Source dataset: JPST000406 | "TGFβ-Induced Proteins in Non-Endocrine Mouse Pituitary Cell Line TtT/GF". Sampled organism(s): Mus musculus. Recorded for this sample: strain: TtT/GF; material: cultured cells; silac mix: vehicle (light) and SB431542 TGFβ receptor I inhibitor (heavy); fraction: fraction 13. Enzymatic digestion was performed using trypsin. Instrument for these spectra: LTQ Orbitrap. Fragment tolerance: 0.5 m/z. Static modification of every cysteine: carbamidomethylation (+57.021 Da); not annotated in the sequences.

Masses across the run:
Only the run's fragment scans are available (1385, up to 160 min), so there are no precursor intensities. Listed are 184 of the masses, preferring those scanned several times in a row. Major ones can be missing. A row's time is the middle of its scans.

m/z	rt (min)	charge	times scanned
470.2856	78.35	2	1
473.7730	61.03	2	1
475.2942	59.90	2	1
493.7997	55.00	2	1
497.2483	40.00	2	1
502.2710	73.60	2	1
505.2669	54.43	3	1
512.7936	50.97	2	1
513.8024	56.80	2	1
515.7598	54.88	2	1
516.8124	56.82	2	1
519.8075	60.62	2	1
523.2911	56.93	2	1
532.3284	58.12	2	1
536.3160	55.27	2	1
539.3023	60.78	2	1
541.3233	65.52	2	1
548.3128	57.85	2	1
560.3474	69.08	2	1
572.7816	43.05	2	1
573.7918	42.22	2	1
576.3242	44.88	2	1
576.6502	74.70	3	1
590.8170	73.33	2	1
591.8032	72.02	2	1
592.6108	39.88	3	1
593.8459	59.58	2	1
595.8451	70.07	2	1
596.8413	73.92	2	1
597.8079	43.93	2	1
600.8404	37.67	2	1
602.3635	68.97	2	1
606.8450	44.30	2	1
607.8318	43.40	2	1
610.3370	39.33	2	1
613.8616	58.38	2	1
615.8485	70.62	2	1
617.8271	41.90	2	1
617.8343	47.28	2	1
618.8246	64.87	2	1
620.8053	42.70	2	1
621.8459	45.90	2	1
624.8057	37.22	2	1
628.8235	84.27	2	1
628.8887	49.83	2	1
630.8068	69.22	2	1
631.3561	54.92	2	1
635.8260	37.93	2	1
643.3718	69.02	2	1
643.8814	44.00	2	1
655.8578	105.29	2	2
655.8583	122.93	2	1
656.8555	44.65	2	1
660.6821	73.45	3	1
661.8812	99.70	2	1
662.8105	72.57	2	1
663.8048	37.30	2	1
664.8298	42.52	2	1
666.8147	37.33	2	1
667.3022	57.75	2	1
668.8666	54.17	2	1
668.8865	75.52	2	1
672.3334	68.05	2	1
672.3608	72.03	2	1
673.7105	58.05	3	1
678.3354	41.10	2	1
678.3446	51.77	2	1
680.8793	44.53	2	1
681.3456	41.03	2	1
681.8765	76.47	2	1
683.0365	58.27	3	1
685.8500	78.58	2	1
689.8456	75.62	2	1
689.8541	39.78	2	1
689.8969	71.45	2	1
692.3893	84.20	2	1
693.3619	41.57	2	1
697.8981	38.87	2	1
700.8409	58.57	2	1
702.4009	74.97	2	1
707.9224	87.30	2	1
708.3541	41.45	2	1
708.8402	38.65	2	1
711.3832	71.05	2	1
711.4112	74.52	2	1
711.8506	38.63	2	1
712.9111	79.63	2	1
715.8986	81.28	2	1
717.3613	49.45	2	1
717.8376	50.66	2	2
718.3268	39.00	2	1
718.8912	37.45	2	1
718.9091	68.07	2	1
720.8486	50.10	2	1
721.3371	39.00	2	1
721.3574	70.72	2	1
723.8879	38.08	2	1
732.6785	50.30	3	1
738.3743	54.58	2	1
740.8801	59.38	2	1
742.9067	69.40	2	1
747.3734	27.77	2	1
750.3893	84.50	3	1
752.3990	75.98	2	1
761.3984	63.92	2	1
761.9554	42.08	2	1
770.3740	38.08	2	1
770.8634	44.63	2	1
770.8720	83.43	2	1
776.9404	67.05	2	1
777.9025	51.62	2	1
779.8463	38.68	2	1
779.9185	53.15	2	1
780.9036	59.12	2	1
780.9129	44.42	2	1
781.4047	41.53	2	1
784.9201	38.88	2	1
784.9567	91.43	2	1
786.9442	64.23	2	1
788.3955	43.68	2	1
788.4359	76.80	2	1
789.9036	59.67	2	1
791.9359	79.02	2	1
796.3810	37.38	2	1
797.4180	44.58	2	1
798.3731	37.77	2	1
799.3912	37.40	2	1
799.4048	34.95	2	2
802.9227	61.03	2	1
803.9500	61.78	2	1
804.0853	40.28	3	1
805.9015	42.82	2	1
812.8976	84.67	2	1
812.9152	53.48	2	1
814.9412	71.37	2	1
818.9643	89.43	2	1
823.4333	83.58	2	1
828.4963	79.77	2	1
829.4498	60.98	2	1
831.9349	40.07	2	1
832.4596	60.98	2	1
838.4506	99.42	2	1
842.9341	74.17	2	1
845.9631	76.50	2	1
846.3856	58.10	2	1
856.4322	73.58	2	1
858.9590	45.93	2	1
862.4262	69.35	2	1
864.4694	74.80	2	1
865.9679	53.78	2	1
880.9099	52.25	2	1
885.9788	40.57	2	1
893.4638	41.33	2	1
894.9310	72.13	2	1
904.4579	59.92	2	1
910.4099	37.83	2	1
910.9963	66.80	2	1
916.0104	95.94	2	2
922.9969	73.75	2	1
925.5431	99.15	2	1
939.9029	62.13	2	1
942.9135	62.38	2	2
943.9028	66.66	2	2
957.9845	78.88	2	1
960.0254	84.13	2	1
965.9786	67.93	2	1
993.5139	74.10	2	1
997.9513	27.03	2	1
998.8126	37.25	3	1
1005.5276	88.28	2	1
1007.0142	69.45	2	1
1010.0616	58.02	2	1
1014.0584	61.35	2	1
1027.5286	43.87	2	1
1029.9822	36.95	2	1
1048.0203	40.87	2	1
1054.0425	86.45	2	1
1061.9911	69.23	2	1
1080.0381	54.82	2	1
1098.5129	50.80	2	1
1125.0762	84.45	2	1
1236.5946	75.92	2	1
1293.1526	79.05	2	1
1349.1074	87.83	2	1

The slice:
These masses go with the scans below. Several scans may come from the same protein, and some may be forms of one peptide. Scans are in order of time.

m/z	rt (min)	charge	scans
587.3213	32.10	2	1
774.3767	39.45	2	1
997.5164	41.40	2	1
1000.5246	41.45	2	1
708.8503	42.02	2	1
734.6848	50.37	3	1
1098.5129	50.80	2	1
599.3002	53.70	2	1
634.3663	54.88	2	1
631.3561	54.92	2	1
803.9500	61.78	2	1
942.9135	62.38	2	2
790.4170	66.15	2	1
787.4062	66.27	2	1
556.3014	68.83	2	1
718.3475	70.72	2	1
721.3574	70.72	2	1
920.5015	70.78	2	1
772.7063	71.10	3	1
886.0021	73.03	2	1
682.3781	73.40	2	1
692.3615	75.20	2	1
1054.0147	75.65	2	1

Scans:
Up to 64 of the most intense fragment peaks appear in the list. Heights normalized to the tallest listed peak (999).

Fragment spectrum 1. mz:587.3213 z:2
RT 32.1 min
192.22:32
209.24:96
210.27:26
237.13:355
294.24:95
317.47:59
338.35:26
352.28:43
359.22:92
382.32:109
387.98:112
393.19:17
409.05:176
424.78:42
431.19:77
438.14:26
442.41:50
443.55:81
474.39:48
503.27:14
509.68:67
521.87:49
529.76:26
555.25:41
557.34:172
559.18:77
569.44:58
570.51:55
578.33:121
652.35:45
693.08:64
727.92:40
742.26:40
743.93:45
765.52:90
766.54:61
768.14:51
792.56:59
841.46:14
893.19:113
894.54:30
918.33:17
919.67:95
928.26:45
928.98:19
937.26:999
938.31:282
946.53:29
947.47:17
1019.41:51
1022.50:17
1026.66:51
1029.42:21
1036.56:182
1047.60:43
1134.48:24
Peak assignments: y2-H2O at 192.22 | a2 at 209.24 | b2 at 237.13 | b3 at 294.24 | y4 at 382.32 | b4 at 409.05 | y7 at 652.35 | y8 at 765.52 | b8 at 792.56 | b9 at 893.19 | y10 at 937.26 | y10 M+1 at 938.31 | b10-H2O at 946.53 | y11 at 1036.56
Proposed peptide: HVGDLGNVTAGK(+6.02)
Est. probability: 99%

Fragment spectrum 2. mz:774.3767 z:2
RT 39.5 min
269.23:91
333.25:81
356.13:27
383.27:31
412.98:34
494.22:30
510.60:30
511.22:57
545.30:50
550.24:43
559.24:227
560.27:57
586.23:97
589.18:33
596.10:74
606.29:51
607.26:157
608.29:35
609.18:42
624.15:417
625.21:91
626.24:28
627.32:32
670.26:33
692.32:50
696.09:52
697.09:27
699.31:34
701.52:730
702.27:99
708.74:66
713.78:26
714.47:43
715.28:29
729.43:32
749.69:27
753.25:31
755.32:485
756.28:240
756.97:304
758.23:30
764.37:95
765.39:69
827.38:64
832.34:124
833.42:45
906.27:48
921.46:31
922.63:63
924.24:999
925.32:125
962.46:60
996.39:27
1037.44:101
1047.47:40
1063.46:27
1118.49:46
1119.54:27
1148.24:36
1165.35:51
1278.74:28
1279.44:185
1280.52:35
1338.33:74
Peak assignments: b2 at 269.23 | b4-NH3 at 494.22 | b4 at 511.22 | y5 at 586.23 | a5 at 596.10 | b5-H2O at 606.29 | b5-NH3 at 607.26 | b5-NH3 M+1 at 608.29 | b5 at 624.15 | b5 M+1 at 625.21 | y6 at 699.31 | y12++ at 708.74 | y7 at 827.38 | b7-NH3 at 832.34 | b7-NH3 M+1 at 833.42 | y8-H2O at 906.27 | y8 at 924.24 | y8 M+1 at 925.32 | b8 at 962.46 | y9 at 1037.44 | b9 at 1063.46 | y10 at 1165.35 | y11 at 1279.44 | y11 M+1 at 1280.52 | b11 at 1338.33
Proposed peptide: MHNQIPQITCDGK(+6.02)
Est. probability: 99%

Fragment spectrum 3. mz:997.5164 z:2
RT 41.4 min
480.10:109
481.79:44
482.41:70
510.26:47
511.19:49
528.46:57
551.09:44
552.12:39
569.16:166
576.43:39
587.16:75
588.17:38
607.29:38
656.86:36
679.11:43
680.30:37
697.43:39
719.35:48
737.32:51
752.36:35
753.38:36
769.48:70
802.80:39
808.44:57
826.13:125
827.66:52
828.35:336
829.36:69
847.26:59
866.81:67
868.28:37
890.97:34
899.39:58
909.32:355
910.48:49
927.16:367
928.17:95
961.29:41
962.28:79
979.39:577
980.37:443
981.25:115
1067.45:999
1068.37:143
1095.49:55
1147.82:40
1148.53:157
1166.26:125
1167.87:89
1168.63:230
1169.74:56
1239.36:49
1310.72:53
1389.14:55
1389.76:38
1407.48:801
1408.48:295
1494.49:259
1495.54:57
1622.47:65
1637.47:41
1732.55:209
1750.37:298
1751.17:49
Peak assignments: b8-H2O at 569.16 | b8 at 587.16 | b8 M+1 at 588.17 | b11 at 826.13 | y8 at 828.35 | y8 M+1 at 829.36 | y19++ at 847.26 | b12-H2O at 909.32 | b12-H2O M+1 at 910.48 | b12 at 927.16 | b12 M+1 at 928.17 | y11 at 1067.45 | y11 M+1 at 1068.37 | b14 at 1095.49 | b15-H2O at 1148.53 | b15 at 1166.26 | y12 at 1168.63 | y12 M+1 at 1169.74 | y13 at 1239.36 | y15 at 1407.48 | y15 M+1 at 1408.48 | y16 at 1494.49 | y16 M+1 at 1495.54 | y18 at 1622.47 | b20 at 1637.47 | b21-H2O at 1732.55 | b21 at 1750.37 | b21 M+1 at 1751.17
Proposed peptide: AASAAGASPAATPAAPESGTIPK
Est. probability: 99%

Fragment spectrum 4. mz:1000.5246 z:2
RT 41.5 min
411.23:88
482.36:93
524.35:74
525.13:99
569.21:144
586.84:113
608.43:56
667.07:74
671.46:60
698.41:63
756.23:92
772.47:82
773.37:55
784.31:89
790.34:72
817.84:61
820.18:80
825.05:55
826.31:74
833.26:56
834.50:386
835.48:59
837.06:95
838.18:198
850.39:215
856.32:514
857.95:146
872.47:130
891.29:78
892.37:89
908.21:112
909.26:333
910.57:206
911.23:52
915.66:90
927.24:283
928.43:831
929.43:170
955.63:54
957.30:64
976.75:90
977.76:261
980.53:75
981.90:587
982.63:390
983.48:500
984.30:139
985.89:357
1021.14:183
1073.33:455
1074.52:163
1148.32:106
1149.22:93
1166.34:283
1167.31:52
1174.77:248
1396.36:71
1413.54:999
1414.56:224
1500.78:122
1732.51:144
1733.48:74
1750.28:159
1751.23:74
Compared with scan 3, the neutral mass is about 6.02 Da heavier. Recurring here: that scan's b8, b11, b12 and b15. Shifted by that mass, divided by the ion's charge: scan 3's y8 to 834.50, y11 to 1073.33, y15 to 1413.54, y16 to 1500.78, y19++ to 850.39.
Peak assignments: b8-H2O at 569.21 | b8 at 586.84 | b9-NH3 at 667.07 | y15-H2O++ at 698.41 | b11 at 826.31 | y8 at 834.50 | y8 M+1 at 835.48 | y19++ at 850.39 | b12-H2O at 909.26 | b12 at 927.24 | y11 at 1073.33 | y11 M+1 at 1074.52 | b15-H2O at 1148.32 | b15-H2O M+1 at 1149.22 | b15 at 1166.34 | b15 M+1 at 1167.31 | y15 at 1413.54 | y15 M+1 at 1414.56 | y16 at 1500.78 | b21-H2O at 1732.51 | b21-H2O M+1 at 1733.48
Proposed peptide: AASAAGASPAATPAAPESGTIPK(+6.02)
Est. probability: 90%

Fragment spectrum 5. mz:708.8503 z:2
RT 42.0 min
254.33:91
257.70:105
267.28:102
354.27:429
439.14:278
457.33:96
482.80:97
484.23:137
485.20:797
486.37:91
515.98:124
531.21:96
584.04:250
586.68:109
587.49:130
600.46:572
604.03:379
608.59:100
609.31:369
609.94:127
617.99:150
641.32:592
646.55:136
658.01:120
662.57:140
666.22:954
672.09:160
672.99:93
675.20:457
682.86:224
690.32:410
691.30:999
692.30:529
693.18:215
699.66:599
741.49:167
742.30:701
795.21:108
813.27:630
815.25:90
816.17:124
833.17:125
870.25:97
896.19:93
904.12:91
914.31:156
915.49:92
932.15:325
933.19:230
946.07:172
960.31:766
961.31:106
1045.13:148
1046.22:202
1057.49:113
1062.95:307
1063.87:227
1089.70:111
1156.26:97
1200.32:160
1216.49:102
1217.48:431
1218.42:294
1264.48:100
Peak assignments: y2 at 267.28 | y3 at 354.27 | b4-H2O at 439.14 | b4 at 457.33 | y4 at 485.20 | y4 M+1 at 486.37 | y5 at 584.04 | b5 at 604.03 | y11++ at 609.31 | y6 at 641.32 | b6 at 675.20 | prec-H2O++ at 699.66 | y7 at 742.30 | y8 at 813.27 | b8-H2O at 815.25 | b8-NH3 at 816.17 | b8 at 833.17 | b9-H2O at 914.31 | b9-H2O M+1 at 915.49 | b9 at 932.15 | b9 M+1 at 933.19 | y9 at 960.31 | y9 M+1 at 961.31 | y11 at 1217.48 | y11 M+1 at 1218.42 | b12 at 1264.48
Proposed peptide: AQQEFATGVMSNK(+6.02)
Est. probability: 99%

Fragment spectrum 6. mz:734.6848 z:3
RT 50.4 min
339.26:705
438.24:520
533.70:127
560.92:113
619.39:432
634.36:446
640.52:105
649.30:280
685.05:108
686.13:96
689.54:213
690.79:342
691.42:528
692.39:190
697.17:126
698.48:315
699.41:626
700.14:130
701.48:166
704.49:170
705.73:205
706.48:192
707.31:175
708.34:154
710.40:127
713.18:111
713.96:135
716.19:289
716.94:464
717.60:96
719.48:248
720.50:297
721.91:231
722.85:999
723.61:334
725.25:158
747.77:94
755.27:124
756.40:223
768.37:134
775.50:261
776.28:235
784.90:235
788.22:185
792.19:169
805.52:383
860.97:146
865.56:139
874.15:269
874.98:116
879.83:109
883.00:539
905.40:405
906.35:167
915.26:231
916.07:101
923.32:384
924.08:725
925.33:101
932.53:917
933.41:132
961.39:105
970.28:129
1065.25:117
Peak assignments: y3 at 339.26 | y4 at 438.24 | b11++ at 619.39 | y6 at 634.36 | y12++ at 649.30 | y7 at 691.42 | y7 M+1 at 692.39 | b12++ at 699.41 | y13++ at 705.73 | y14++ at 755.27 | b13++ at 756.40 | b14++ at 784.90 | y8 at 805.52 | y16++ at 860.97 | b16++ at 883.00 | b8 at 905.40 | b8 M+1 at 906.35 | b17++ at 932.53 | b18++ at 961.39
Proposed peptide: NMVHPNVICDGCNGPVVGTR(+6.02)
Est. probability: 99%

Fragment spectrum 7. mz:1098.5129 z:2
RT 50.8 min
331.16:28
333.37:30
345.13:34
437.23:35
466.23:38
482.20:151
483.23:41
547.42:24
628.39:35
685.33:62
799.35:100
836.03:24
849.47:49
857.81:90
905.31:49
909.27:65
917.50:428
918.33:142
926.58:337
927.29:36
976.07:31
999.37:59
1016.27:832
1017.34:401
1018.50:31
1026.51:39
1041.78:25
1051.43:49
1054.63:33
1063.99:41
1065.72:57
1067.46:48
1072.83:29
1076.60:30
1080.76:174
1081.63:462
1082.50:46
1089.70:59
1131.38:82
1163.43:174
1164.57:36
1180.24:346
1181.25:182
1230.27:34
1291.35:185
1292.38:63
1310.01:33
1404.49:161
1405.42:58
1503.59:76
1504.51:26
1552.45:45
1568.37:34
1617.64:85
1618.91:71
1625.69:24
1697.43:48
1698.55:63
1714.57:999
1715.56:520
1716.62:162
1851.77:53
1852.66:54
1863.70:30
Relative to scan 6, this peptide measures about 6.02 Da lighter. The peaks in common include that scan's b8. Moved by the same mass, divided by the ion's charge: that scan's y6 to 628.39, y7 to 685.33, y8 to 799.35, y16++ to 857.81.
Peak assignments: b3 at 345.13 | b4 at 482.20 | b4 M+1 at 483.23 | y6 at 628.39 | y7 at 685.33 | y8 at 799.35 | y16++ at 857.81 | b8 at 905.31 | y17-H2O++ at 917.50 | y17++ at 926.58 | y18++ at 976.07 | y10-NH3 at 999.37 | y10 at 1016.27 | y10 M+1 at 1017.34 | y11 at 1131.38 | b10-NH3 at 1163.43 | b10-NH3 M+1 at 1164.57 | b10 at 1180.24 | b10 M+1 at 1181.25 | y12 at 1291.35 | y12 M+1 at 1292.38 | y13 at 1404.49 | y13 M+1 at 1405.42 | y14 at 1503.59 | y14 M+1 at 1504.51 | b14 at 1568.37 | y15 at 1617.64 | y16 at 1714.57 | y16 M+1 at 1715.56 | y17 at 1851.77 | y17 M+1 at 1852.66 | b17 at 1863.70
Proposed peptide: NMVHPNVICDGCNGPVVGTR
Est. probability: 99%

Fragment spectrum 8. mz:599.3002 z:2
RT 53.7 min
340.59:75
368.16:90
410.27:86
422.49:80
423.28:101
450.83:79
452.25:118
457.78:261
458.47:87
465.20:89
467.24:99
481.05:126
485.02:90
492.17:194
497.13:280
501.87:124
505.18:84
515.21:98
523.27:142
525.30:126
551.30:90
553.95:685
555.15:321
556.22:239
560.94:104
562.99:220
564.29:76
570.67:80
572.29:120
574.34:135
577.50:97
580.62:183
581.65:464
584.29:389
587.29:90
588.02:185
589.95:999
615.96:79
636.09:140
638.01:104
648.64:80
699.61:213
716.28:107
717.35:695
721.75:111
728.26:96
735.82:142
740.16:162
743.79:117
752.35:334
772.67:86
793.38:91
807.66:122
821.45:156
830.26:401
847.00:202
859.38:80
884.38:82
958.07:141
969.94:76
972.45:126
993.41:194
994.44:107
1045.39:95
Peak assignments: b3 at 368.16 | b4 at 481.05 | y8++ at 497.13 | y5 at 553.95 | y5 M+1 at 555.15 | y9++ at 570.67 | prec-H2O++ at 589.95 | y6 at 717.35 | y7 at 830.26 | y8 at 993.41 | y8 M+1 at 994.44 | b9 at 1045.39
Proposed peptide: GFYIYQEGSK(+6.02)
Est. probability: 99%

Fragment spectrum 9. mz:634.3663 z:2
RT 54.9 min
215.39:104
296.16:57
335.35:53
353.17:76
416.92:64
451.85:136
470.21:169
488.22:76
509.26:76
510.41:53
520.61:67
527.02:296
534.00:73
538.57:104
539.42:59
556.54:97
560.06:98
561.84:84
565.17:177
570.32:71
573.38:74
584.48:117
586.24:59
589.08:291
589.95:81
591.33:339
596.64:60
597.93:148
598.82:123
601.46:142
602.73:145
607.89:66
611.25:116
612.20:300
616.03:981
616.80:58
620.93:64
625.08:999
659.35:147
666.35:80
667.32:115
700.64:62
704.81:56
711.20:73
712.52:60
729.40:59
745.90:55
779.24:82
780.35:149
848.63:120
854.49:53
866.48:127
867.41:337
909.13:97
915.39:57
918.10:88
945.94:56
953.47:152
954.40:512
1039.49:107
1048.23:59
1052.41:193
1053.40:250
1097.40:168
Peak assignments: b3-H2O at 296.16 | b5-H2O at 470.21 | b5 at 488.22 | prec-H2O++ at 625.08 | y6 at 667.32 | b7 at 729.40 | y7 at 780.35 | y8 at 867.41 | y9 at 954.40 | y10 at 1053.40 | b11-H2O at 1097.40
Proposed peptide: LTVSSLQESGLK(+6.02)
Est. probability: 99%

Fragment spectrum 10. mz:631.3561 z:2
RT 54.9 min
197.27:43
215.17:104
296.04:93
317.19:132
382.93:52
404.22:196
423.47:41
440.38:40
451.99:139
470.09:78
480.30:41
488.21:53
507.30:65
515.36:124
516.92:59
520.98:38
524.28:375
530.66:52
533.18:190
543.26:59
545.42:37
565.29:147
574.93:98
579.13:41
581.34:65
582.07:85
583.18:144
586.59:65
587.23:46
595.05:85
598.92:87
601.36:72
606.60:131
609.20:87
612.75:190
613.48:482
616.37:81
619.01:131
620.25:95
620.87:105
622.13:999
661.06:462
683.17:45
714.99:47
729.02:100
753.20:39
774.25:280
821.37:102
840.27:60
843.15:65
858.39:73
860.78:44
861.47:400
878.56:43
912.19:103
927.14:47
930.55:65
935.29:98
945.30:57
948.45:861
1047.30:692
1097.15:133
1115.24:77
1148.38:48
Against scan 9, the neutral mass is about 6.02 Da lighter. Shared peaks include that scan's b5. Moved by the same mass: that scan's y6 to 661.06, y7 to 774.25, y8 to 861.47, y9 to 948.45, y10 to 1047.30.
Peak assignments: b2 at 215.17 | b3-H2O at 296.04 | y3 at 317.19 | y4 at 404.22 | b5-H2O at 470.09 | b5 at 488.21 | y10-H2O++ or y5-H2O at 515.36 | y10++ at 524.28 | y5 at 533.18 | y11++ at 574.93 | b6-H2O at 583.18 | b6 at 601.36 | prec-H2O++ at 622.13 | y6 at 661.06 | y7 at 774.25 | b8-H2O at 840.27 | b8 at 858.39 | y8 at 861.47 | y9-H2O at 930.55 | b9 at 945.30 | y9 at 948.45 | y10 at 1047.30
Proposed peptide: LTVSSLQESGLK
Est. probability: 99%

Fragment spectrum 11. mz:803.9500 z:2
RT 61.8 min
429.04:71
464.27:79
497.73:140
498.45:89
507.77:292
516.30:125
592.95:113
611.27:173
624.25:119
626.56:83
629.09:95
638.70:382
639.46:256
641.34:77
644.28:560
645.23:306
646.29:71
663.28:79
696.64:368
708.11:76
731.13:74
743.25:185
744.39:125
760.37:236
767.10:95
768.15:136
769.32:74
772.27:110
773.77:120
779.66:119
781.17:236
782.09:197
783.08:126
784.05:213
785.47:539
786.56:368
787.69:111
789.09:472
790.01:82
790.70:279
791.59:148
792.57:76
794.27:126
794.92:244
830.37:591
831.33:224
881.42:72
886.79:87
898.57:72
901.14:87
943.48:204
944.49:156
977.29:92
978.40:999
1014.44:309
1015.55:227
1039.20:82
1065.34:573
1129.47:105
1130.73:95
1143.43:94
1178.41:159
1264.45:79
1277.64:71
Peak assignments: b4 at 429.04 | y4 at 464.27 | b6-H2O at 611.27 | y5 at 624.25 | b6 at 629.09 | b7-H2O at 708.11 | prec-H2O++ at 794.92 | y8 at 881.42 | y9 at 978.40 | y10 at 1065.34 | b11 at 1143.43 | y11 at 1178.41 | y12 at 1277.64
Proposed peptide: ISEVLSPGTVCPLTK(+6.02)
Est. probability: 99%

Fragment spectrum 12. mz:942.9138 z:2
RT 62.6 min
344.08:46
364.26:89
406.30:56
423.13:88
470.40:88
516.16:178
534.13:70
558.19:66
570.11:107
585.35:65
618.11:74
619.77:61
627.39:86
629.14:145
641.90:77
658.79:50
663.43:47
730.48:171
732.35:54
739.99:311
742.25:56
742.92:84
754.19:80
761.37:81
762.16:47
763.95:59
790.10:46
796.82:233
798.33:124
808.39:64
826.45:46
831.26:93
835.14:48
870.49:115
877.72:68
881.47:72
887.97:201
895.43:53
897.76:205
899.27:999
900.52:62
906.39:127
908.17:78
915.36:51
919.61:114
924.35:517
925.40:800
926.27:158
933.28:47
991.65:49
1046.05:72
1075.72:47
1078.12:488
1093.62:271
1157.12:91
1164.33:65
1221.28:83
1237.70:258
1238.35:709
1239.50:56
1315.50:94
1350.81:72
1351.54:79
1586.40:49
Peak assignments: y4 at 423.13 | b5-H2O at 516.16 | b5 at 534.13 | y5 at 570.11 | y10++ at 619.77 | b6-H2O at 629.14 | y6 at 730.48 | y13++ at 739.99 | y14++ at 796.82 | y7 at 831.26 | y9 at 1078.12 | y10-NH3 at 1221.28 | y10 at 1238.35 | y10 M+1 at 1239.50 | b11 at 1315.50 | y11 at 1351.54
Proposed peptide: EYLGAICSCTCFGGQR(+6.02)
Est. probability: 99%

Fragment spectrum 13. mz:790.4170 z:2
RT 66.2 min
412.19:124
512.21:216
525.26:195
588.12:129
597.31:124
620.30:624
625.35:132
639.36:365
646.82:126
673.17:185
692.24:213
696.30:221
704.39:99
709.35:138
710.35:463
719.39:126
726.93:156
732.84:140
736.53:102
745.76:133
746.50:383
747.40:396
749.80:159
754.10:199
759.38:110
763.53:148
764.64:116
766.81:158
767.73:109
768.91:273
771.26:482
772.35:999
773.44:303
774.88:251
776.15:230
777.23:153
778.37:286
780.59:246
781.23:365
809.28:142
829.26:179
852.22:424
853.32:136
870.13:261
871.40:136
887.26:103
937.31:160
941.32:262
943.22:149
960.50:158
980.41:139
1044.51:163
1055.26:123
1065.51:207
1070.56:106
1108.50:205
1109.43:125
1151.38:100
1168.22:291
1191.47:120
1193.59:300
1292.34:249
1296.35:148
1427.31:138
Peak assignments: y3 at 412.19 | y4 at 525.26 | y10++ at 597.31 | b6-H2O at 625.35 | y5 at 639.36 | y6-H2O at 692.24 | y6 at 710.35 | y13++ at 732.84 | b7 at 771.26 | prec-H2O++ at 781.23 | y7 at 809.28 | b8-H2O at 852.22 | y8 at 937.31 | b9 at 941.32 | b10 at 1055.26 | y9 at 1065.51 | y10 at 1193.59
Proposed peptide: DSAIQQQVANLQMK(+6.02)
Est. probability: 99%

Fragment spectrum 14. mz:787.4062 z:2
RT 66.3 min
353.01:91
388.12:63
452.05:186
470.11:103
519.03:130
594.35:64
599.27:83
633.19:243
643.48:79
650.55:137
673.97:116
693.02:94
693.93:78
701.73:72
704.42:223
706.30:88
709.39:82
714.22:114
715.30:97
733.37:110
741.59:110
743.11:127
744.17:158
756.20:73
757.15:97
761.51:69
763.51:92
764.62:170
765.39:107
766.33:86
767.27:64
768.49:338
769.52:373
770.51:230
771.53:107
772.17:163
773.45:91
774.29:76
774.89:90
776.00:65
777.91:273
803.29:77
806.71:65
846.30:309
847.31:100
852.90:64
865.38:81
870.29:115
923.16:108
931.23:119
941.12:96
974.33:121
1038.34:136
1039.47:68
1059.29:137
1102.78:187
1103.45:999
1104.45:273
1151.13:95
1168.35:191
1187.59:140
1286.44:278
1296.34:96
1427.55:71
Relative to scan 13, the neutral mass is about 6.02 Da lighter. Shared peaks include scan 13's b9. Moved by the same mass: scan 13's y4 to 519.03, y5 to 633.19, y7 to 803.29, y8 to 931.23, y9 to 1059.29.
Peak assignments: y3-H2O at 388.12 | y4 at 519.03 | y10++ at 594.35 | y5 at 633.19 | y11++ at 650.55 | y7 at 803.29 | b8 at 870.29 | b9-H2O at 923.16 | y8 at 931.23 | b9 at 941.12 | b10-NH3 at 1038.34 | b10-NH3 M+1 at 1039.47 | y9 at 1059.29 | b11 at 1168.35 | y10 at 1187.59 | b12 at 1296.34 | b13 at 1427.55
Proposed peptide: DSAIQQQVANLQMK
Est. probability: 99%

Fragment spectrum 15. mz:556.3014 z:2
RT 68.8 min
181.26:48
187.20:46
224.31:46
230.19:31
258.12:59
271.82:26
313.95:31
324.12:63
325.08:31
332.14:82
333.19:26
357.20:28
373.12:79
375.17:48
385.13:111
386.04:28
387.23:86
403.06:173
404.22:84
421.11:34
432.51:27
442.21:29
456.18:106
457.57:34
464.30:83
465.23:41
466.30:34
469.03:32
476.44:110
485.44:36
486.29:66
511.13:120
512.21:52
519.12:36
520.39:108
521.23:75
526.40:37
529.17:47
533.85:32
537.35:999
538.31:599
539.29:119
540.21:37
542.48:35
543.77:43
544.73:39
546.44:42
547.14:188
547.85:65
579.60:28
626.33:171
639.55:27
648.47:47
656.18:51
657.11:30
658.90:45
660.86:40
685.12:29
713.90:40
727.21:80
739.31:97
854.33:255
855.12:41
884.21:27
Peak assignments: a2 at 230.19 | b2 at 258.12 | b3 at 373.12 | y3 at 385.13 | y3 M+1 at 386.04 | y4 at 456.18 | b4 at 486.29 | prec-H2O++ at 547.14 | y6 at 626.33 | b6 at 656.18 | b7 at 727.21 | y7 at 739.31 | y8 at 854.33
Proposed peptide: AWDIAVATMK(+6.02)
Est. probability: 99%

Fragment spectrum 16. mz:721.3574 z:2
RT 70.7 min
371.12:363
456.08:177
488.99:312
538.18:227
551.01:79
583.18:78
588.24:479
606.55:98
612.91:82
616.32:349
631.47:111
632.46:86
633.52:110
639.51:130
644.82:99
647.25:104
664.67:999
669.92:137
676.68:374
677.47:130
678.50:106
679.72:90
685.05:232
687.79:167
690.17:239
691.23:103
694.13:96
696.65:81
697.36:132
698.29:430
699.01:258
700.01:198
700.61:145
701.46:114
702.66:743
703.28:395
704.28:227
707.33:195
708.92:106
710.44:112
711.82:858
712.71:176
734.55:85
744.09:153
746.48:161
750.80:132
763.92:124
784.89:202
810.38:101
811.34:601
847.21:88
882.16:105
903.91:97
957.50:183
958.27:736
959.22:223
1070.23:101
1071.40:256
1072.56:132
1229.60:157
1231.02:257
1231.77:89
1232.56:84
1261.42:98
Peak assignments: b3 at 371.12 | y4 at 538.18 | y9++ at 616.32 | y10++ at 664.67 | y5 at 698.29 | y6 at 811.34 | y7 at 958.27 | y7 M+1 at 959.22 | y8 at 1071.40 | y8 M+1 at 1072.56 | b10 at 1261.42
Proposed peptide: LPCIFICENNR(+6.02)
Est. probability: 99%

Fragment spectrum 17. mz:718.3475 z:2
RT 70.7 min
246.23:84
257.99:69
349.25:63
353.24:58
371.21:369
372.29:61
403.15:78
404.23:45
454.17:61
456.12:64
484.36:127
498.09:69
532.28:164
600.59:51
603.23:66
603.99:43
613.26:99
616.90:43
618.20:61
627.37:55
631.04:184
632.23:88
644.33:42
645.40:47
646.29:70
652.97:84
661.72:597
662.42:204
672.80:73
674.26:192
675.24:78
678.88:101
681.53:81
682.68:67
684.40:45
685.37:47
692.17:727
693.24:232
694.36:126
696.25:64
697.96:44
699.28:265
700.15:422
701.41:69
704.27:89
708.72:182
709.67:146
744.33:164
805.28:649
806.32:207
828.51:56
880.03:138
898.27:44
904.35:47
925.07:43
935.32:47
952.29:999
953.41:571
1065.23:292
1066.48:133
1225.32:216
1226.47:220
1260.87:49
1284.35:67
Against scan 16, the neutral mass is about 6.02 Da lighter. The peaks in common include that scan's b3. Shifted by that mass: scan 16's y4 to 532.28, y5 to 692.17, y6 to 805.28, y7 to 952.29, y8 to 1065.23.
Peak assignments: b3-H2O at 353.24 | b3 at 371.21 | b3 M+1 at 372.29 | y3 at 403.15 | a4 at 456.12 | b4 at 484.36 | y4 at 532.28 | a5 at 603.23 | b5-H2O or y9++ at 613.26 | b5 at 631.04 | b5 M+1 at 632.23 | y10-H2O++ at 652.97 | y10++ at 661.72 | y5-H2O at 674.26 | y5 at 692.17 | y5 M+1 at 693.24 | b6 at 744.33 | y6 at 805.28 | y6 M+1 at 806.32 | b7 at 904.35 | y7-NH3 at 935.32 | y7 at 952.29 | y7 M+1 at 953.41 | y8 at 1065.23 | y9 at 1225.32
Proposed peptide: LPCIFICENNR
Est. probability: 99%

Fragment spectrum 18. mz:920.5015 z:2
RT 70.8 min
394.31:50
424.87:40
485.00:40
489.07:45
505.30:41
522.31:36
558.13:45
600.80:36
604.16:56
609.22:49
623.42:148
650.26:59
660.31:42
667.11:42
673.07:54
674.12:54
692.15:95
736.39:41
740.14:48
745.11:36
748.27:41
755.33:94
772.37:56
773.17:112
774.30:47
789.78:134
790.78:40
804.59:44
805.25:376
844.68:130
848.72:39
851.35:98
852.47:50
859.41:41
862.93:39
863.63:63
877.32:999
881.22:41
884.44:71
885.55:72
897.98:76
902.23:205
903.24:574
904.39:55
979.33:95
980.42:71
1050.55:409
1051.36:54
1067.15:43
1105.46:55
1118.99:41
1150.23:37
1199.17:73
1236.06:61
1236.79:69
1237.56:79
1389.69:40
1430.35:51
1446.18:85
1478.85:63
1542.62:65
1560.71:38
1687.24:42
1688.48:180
Peak assignments: y3 at 394.31 | y4 at 522.31 | b6 at 604.16 | y5 at 623.42 | y6 at 736.39 | y14++ at 740.14 | b8-H2O at 772.37 | y15++ at 789.78 | y7 at 851.35 | y7 M+1 at 852.47 | y8 at 979.33 | y8 M+1 at 980.42 | y9 at 1050.55 | y9 M+1 at 1051.36 | y11 at 1236.79 | y14 at 1478.85
Proposed peptide: VYVGNASVAQDITQLQK(+6.02)
Est. probability: 99%

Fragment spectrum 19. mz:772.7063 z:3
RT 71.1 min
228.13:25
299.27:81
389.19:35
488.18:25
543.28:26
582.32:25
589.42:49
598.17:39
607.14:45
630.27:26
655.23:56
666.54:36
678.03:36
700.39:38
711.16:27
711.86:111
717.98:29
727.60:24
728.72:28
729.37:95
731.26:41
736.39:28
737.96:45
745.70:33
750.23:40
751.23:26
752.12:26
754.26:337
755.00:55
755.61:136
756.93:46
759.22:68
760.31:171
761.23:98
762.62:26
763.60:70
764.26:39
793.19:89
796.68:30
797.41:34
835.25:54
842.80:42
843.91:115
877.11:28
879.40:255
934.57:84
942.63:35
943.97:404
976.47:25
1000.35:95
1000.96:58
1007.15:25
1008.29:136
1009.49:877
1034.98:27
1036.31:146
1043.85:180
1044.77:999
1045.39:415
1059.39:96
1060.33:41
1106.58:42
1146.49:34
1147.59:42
Peak assignments: b2 at 228.13 | b3 at 299.27 | y4 at 582.32 | b6 at 630.27 | y10++ at 655.23 | y11++ at 711.86 | b7 at 731.26 | b13++ at 760.31 | y12++ at 793.19 | y6 at 797.41 | y13++ at 843.91 | y14++ at 879.40 | y15++ at 943.97 | y16++ at 1009.49 | y17-H2O++ or y17-NH3++ at 1036.31 | y17++ at 1044.77 | b18-H2O++ at 1059.39
Proposed peptide: NLAMEATYINHNFSQQCLR(+6.02)
Est. probability: 99%

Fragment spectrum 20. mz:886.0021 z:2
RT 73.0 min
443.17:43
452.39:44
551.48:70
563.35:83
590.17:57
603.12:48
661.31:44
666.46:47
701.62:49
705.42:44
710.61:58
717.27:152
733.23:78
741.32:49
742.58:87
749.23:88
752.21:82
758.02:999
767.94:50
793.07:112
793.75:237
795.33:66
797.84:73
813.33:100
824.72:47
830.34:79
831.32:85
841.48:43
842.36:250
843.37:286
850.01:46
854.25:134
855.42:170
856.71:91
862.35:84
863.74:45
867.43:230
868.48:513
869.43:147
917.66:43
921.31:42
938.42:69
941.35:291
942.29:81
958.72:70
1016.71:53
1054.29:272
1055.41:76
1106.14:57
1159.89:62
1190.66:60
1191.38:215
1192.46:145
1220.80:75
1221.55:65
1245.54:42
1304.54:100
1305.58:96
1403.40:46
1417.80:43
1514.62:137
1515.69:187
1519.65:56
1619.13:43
Peak assignments: y6 at 666.46 | b7 at 717.27 | y14++ at 758.02 | y15++ at 793.75 | b8-NH3 at 813.33 | b8 at 830.34 | y8 at 854.25 | y9 at 941.35 | y9 M+1 at 942.29 | y10 at 1054.29 | y10 M+1 at 1055.41 | y11 at 1191.38 | y11 M+1 at 1192.46 | y12 at 1304.54 | y12 M+1 at 1305.58 | b14-NH3 at 1403.40 | y13 at 1417.80 | y14 at 1514.62 | b15 at 1519.65
Proposed peptide: NAAPILHLSGMDVTVVK(+6.02)
Est. probability: 99%

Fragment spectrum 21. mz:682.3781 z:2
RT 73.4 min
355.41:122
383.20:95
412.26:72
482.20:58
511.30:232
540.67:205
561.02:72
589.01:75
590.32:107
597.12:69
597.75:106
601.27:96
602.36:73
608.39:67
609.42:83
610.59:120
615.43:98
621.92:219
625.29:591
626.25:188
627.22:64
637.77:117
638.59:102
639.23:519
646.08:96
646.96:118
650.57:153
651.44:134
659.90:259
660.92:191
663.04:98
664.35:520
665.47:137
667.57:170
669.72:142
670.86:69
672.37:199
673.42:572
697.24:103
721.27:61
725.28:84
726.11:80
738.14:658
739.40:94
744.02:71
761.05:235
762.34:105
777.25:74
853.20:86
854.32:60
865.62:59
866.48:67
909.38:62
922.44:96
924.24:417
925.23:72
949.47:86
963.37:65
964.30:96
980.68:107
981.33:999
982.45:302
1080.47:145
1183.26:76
Peak assignments: b4 at 383.20 | a5 at 412.26 | y8-H2O++ at 482.20 | y4 at 511.30 | y9++ at 540.67 | b6-H2O at 608.39 | y5 at 639.23 | prec-H2O++ at 673.42 | y6-NH3 at 721.27 | b7 at 725.28 | y6 at 738.14 | b8 at 853.20 | b8 M+1 at 854.32 | y7 at 924.24 | y7 M+1 at 925.23 | b9-H2O at 949.47 | y8-H2O at 963.37 | y8-NH3 at 964.30 | y8 at 981.33 | y8 M+1 at 982.45 | y9 at 1080.47
Proposed peptide: LGLVGWVQNTDR(+6.02)
Est. probability: 99%

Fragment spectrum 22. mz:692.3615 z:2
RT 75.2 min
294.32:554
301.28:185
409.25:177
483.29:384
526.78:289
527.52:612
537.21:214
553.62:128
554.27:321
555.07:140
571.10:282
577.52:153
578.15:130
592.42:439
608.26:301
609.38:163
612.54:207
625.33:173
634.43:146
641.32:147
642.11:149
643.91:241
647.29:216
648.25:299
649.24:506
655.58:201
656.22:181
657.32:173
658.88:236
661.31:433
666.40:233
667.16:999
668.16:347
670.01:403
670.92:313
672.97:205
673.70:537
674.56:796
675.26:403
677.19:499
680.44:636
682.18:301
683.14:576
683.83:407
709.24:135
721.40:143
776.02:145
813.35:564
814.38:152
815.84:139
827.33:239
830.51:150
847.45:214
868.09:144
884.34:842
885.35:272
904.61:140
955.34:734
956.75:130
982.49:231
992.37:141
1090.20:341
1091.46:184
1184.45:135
Peak assignments: y2 at 294.32 | y3 at 409.25 | y4 at 537.21 | b6 at 571.10 | prec-H2O++ at 683.14 | y6 at 813.35 | y6 M+1 at 814.38 | b8 at 847.45 | y7 at 884.34 | y7 M+1 at 885.35 | y8 at 955.34 | b10 at 1090.20
Proposed peptide: AGNWAAIYQDIR(+6.02)
Est. probability: 99%

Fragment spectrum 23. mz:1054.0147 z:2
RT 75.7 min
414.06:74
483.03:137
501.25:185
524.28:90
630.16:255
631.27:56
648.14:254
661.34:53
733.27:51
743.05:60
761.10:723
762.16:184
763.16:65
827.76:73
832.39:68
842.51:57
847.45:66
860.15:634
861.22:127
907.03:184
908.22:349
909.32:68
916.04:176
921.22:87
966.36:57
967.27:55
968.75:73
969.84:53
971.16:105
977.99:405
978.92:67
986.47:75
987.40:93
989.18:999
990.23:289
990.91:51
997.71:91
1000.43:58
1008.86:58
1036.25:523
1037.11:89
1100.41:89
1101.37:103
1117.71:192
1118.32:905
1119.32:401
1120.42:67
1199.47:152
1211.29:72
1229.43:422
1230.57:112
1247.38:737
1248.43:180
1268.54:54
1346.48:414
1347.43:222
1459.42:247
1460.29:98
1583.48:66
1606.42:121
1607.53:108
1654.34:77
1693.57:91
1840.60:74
Peak assignments: no ion series assigned
Proposed peptide: unidentified

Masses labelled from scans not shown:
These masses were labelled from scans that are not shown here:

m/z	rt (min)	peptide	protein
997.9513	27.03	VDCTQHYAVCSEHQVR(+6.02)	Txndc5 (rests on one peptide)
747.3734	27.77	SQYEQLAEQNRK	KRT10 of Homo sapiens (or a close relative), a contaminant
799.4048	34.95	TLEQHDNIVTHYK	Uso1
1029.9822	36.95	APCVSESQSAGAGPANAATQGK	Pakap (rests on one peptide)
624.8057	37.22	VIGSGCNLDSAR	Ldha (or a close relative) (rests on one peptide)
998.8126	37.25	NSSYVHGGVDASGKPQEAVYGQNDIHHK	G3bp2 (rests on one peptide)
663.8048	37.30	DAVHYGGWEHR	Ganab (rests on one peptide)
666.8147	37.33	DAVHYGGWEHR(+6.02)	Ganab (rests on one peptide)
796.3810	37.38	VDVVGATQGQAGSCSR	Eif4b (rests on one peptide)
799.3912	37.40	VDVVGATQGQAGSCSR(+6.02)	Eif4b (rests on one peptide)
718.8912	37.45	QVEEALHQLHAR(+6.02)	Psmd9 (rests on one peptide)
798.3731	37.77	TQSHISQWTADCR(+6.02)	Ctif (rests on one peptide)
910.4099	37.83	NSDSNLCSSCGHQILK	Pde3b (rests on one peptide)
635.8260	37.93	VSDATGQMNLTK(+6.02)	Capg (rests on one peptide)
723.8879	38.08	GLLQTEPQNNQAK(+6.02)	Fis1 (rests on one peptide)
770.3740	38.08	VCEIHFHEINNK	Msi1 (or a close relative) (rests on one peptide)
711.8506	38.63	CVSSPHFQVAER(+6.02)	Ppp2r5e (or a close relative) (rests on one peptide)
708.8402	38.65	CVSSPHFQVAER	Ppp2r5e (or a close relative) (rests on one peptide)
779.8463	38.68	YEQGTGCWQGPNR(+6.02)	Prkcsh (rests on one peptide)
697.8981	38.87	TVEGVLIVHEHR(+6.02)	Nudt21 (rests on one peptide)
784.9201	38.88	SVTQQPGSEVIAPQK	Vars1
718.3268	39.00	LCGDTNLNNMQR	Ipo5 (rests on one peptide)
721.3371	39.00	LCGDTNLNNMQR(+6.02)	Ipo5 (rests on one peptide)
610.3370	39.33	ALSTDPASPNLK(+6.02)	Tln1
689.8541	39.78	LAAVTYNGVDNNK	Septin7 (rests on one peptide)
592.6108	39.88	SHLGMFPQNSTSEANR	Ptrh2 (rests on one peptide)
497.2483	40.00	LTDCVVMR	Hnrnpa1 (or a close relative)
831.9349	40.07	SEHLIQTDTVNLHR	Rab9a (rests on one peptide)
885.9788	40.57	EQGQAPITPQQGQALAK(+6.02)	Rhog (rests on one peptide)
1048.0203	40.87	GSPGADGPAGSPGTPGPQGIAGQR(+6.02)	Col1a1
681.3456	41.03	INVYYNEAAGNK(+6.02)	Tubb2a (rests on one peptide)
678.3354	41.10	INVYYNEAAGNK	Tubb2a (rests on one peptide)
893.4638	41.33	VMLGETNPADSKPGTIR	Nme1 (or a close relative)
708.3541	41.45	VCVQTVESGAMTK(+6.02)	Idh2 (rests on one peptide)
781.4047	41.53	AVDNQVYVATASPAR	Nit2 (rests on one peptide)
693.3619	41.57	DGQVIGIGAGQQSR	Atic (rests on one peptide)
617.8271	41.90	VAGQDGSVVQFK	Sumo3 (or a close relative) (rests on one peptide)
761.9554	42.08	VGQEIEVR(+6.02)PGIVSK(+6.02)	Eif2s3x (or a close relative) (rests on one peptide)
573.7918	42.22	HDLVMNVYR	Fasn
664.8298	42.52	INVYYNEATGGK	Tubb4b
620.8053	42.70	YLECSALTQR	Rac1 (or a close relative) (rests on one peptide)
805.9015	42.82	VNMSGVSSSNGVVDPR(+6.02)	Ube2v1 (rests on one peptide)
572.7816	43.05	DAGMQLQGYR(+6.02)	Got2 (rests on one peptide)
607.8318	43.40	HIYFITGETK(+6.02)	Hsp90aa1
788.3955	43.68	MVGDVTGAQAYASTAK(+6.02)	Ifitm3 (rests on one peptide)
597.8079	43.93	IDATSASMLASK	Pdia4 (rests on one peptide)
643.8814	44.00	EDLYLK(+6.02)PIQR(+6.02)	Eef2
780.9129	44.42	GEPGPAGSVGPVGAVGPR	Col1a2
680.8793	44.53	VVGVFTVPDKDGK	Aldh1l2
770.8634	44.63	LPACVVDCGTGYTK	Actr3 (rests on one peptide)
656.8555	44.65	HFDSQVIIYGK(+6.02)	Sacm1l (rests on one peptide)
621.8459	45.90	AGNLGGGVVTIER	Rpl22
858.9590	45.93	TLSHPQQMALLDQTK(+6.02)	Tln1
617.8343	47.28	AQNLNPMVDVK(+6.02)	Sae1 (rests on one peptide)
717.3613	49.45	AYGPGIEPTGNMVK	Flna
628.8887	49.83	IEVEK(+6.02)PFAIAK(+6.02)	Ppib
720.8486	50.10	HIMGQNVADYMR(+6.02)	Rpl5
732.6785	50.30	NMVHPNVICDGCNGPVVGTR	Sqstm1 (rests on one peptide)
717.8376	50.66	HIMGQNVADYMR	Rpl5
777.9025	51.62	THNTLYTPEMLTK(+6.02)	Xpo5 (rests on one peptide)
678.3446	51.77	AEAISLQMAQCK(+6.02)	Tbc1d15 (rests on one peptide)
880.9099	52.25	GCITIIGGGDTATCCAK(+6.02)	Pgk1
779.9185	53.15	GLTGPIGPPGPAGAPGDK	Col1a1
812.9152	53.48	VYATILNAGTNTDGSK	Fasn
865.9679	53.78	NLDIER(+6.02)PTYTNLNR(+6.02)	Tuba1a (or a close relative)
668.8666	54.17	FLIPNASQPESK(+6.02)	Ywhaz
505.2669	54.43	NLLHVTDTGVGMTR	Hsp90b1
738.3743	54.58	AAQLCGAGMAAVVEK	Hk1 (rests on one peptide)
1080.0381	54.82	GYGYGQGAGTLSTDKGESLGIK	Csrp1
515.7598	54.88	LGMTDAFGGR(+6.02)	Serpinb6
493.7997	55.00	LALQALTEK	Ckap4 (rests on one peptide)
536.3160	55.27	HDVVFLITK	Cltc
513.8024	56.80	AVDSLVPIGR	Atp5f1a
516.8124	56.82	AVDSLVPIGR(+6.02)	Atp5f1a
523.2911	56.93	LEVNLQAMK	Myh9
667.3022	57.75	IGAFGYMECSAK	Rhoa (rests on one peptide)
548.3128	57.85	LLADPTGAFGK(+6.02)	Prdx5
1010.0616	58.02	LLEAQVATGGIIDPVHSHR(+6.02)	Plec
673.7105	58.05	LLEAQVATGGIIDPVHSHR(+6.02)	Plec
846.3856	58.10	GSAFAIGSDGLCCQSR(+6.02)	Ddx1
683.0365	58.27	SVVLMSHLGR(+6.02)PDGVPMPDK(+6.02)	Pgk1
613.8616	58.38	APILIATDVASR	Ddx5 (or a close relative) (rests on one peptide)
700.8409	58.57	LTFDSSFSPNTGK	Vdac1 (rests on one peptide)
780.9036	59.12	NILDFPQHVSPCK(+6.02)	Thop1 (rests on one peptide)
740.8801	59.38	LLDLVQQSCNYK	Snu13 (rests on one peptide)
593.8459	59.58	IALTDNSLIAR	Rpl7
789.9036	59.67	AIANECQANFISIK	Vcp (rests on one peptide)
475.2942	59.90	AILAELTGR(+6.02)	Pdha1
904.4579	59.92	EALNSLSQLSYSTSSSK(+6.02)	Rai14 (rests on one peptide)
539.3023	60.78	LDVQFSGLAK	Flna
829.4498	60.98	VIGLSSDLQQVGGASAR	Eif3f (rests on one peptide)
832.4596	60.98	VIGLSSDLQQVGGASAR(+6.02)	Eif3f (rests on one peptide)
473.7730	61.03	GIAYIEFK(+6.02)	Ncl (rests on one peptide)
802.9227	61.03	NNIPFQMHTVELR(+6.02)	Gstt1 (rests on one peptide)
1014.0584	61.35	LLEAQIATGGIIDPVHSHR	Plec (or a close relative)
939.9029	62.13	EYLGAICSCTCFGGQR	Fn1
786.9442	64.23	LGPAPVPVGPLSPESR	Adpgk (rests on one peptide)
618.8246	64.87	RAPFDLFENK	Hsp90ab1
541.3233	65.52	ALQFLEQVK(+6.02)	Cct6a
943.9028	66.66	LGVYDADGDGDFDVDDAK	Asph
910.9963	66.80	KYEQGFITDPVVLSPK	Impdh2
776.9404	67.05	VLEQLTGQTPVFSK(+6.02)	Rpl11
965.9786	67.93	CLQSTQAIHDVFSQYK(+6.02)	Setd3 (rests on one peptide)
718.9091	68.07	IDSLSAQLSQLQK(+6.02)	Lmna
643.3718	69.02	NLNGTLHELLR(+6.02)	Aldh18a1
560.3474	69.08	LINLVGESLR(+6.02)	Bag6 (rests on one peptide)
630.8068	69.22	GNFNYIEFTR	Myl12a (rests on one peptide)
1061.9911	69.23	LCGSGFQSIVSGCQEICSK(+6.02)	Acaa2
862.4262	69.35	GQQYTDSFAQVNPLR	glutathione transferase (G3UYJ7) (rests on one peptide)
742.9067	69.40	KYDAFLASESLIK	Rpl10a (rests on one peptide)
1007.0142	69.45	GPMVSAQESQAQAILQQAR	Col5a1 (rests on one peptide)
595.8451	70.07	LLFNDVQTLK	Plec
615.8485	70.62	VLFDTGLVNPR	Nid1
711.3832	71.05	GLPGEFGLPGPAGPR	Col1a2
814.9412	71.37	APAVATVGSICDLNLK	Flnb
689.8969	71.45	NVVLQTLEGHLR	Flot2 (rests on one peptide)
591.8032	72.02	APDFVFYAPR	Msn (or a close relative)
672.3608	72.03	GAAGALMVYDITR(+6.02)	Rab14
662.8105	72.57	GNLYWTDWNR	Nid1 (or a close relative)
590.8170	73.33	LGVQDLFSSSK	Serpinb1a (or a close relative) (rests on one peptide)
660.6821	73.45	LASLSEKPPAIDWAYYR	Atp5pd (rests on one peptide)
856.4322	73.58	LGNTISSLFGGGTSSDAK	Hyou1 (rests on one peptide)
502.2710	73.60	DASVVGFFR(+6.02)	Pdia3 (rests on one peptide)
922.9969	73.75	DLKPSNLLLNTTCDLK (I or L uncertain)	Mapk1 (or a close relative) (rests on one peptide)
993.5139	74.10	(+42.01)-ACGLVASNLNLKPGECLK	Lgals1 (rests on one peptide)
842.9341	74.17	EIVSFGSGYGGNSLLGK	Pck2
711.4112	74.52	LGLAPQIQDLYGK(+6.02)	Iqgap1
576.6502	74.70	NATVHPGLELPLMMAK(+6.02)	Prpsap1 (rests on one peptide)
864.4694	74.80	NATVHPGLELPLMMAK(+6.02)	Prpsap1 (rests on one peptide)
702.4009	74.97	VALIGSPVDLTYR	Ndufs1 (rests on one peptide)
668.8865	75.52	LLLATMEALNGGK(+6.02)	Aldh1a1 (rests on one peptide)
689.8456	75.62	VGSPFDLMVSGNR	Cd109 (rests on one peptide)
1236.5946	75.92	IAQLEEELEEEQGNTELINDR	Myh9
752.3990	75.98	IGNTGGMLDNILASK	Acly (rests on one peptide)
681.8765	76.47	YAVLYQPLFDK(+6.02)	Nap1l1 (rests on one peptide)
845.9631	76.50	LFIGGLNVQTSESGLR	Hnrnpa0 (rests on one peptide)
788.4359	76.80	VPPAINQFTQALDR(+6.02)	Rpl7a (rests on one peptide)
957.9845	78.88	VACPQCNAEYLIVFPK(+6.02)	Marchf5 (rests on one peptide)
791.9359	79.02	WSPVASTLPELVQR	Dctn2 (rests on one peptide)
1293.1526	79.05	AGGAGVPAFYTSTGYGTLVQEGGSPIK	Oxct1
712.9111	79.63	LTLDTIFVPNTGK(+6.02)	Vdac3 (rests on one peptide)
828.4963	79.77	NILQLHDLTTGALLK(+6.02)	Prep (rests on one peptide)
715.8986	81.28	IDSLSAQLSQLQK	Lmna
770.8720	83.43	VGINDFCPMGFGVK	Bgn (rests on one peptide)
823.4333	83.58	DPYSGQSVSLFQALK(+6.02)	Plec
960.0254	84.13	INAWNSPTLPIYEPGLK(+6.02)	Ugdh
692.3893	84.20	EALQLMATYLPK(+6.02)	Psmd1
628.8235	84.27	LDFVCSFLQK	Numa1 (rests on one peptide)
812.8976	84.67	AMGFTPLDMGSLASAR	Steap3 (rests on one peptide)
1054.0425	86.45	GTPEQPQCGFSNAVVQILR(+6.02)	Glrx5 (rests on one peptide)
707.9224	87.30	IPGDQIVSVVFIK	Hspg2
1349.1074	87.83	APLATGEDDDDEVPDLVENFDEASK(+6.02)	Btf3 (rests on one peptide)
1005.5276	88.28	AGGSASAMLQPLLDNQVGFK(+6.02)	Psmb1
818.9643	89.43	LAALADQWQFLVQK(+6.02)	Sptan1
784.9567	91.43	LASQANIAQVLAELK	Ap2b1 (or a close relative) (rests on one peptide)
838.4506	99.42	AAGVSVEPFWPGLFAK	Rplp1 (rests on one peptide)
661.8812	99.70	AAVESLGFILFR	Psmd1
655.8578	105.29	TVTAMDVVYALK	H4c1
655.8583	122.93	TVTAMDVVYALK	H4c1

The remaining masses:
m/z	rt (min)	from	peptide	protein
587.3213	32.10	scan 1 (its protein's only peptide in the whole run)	HVGDLGNVTAGK(+6.02)	Sod1 (rests on one peptide)
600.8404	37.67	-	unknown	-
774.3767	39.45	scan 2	MHNQIPQITCDGK(+6.02)	Ddx1
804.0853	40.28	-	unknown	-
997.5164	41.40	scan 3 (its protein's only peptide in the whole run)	AASAAGASPAATPAAPESGTIPK	Agps (rests on one peptide)
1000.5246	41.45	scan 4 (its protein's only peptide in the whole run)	AASAAGASPAATPAAPESGTIPK(+6.02)	Agps (rests on one peptide)
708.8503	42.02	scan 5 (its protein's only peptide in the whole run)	AQQEFATGVMSNK(+6.02)	Scamp1 (rests on one peptide)
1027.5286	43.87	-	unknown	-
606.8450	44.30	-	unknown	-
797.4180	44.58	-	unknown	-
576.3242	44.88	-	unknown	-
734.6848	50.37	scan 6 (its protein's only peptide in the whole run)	NMVHPNVICDGCNGPVVGTR(+6.02)	Sqstm1 (rests on one peptide)
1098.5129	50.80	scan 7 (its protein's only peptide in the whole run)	NMVHPNVICDGCNGPVVGTR	Sqstm1 (rests on one peptide)
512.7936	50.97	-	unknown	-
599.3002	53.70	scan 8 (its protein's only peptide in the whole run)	GFYIYQEGSK(+6.02)	Hadha (rests on one peptide)
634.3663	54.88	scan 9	LTVSSLQESGLK(+6.02)	Flna
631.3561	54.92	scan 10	LTVSSLQESGLK	Flna
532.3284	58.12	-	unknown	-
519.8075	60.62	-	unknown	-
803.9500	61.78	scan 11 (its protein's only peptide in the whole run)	ISEVLSPGTVCPLTK(+6.02)	Serpinb8 (rests on one peptide)
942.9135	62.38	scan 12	EYLGAICSCTCFGGQR(+6.02)	Fn1
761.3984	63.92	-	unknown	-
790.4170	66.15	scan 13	DSAIQQQVANLQMK(+6.02)	Dync1h1
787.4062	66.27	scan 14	DSAIQQQVANLQMK	Dync1h1
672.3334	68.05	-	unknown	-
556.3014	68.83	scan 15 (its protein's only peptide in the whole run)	AWDIAVATMK(+6.02)	Fkbp4 (rests on one peptide)
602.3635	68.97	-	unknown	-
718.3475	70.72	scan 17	LPCIFICENNR	Pdha1
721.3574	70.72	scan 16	LPCIFICENNR(+6.02)	Pdha1
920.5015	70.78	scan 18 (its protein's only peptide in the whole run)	VYVGNASVAQDITQLQK(+6.02)	Dusp3 (rests on one peptide)
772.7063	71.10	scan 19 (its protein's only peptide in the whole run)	NLAMEATYINHNFSQQCLR(+6.02)	Eif3d (rests on one peptide)
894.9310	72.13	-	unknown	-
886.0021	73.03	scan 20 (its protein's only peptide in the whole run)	NAAPILHLSGMDVTVVK(+6.02)	Agk (rests on one peptide)
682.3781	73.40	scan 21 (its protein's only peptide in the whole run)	LGLVGWVQNTDR(+6.02)	Acyp1 (rests on one peptide)
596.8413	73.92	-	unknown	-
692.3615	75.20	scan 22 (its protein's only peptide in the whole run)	AGNWAAIYQDIR(+6.02)	Ptpn1 (rests on one peptide)
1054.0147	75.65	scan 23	unknown	-
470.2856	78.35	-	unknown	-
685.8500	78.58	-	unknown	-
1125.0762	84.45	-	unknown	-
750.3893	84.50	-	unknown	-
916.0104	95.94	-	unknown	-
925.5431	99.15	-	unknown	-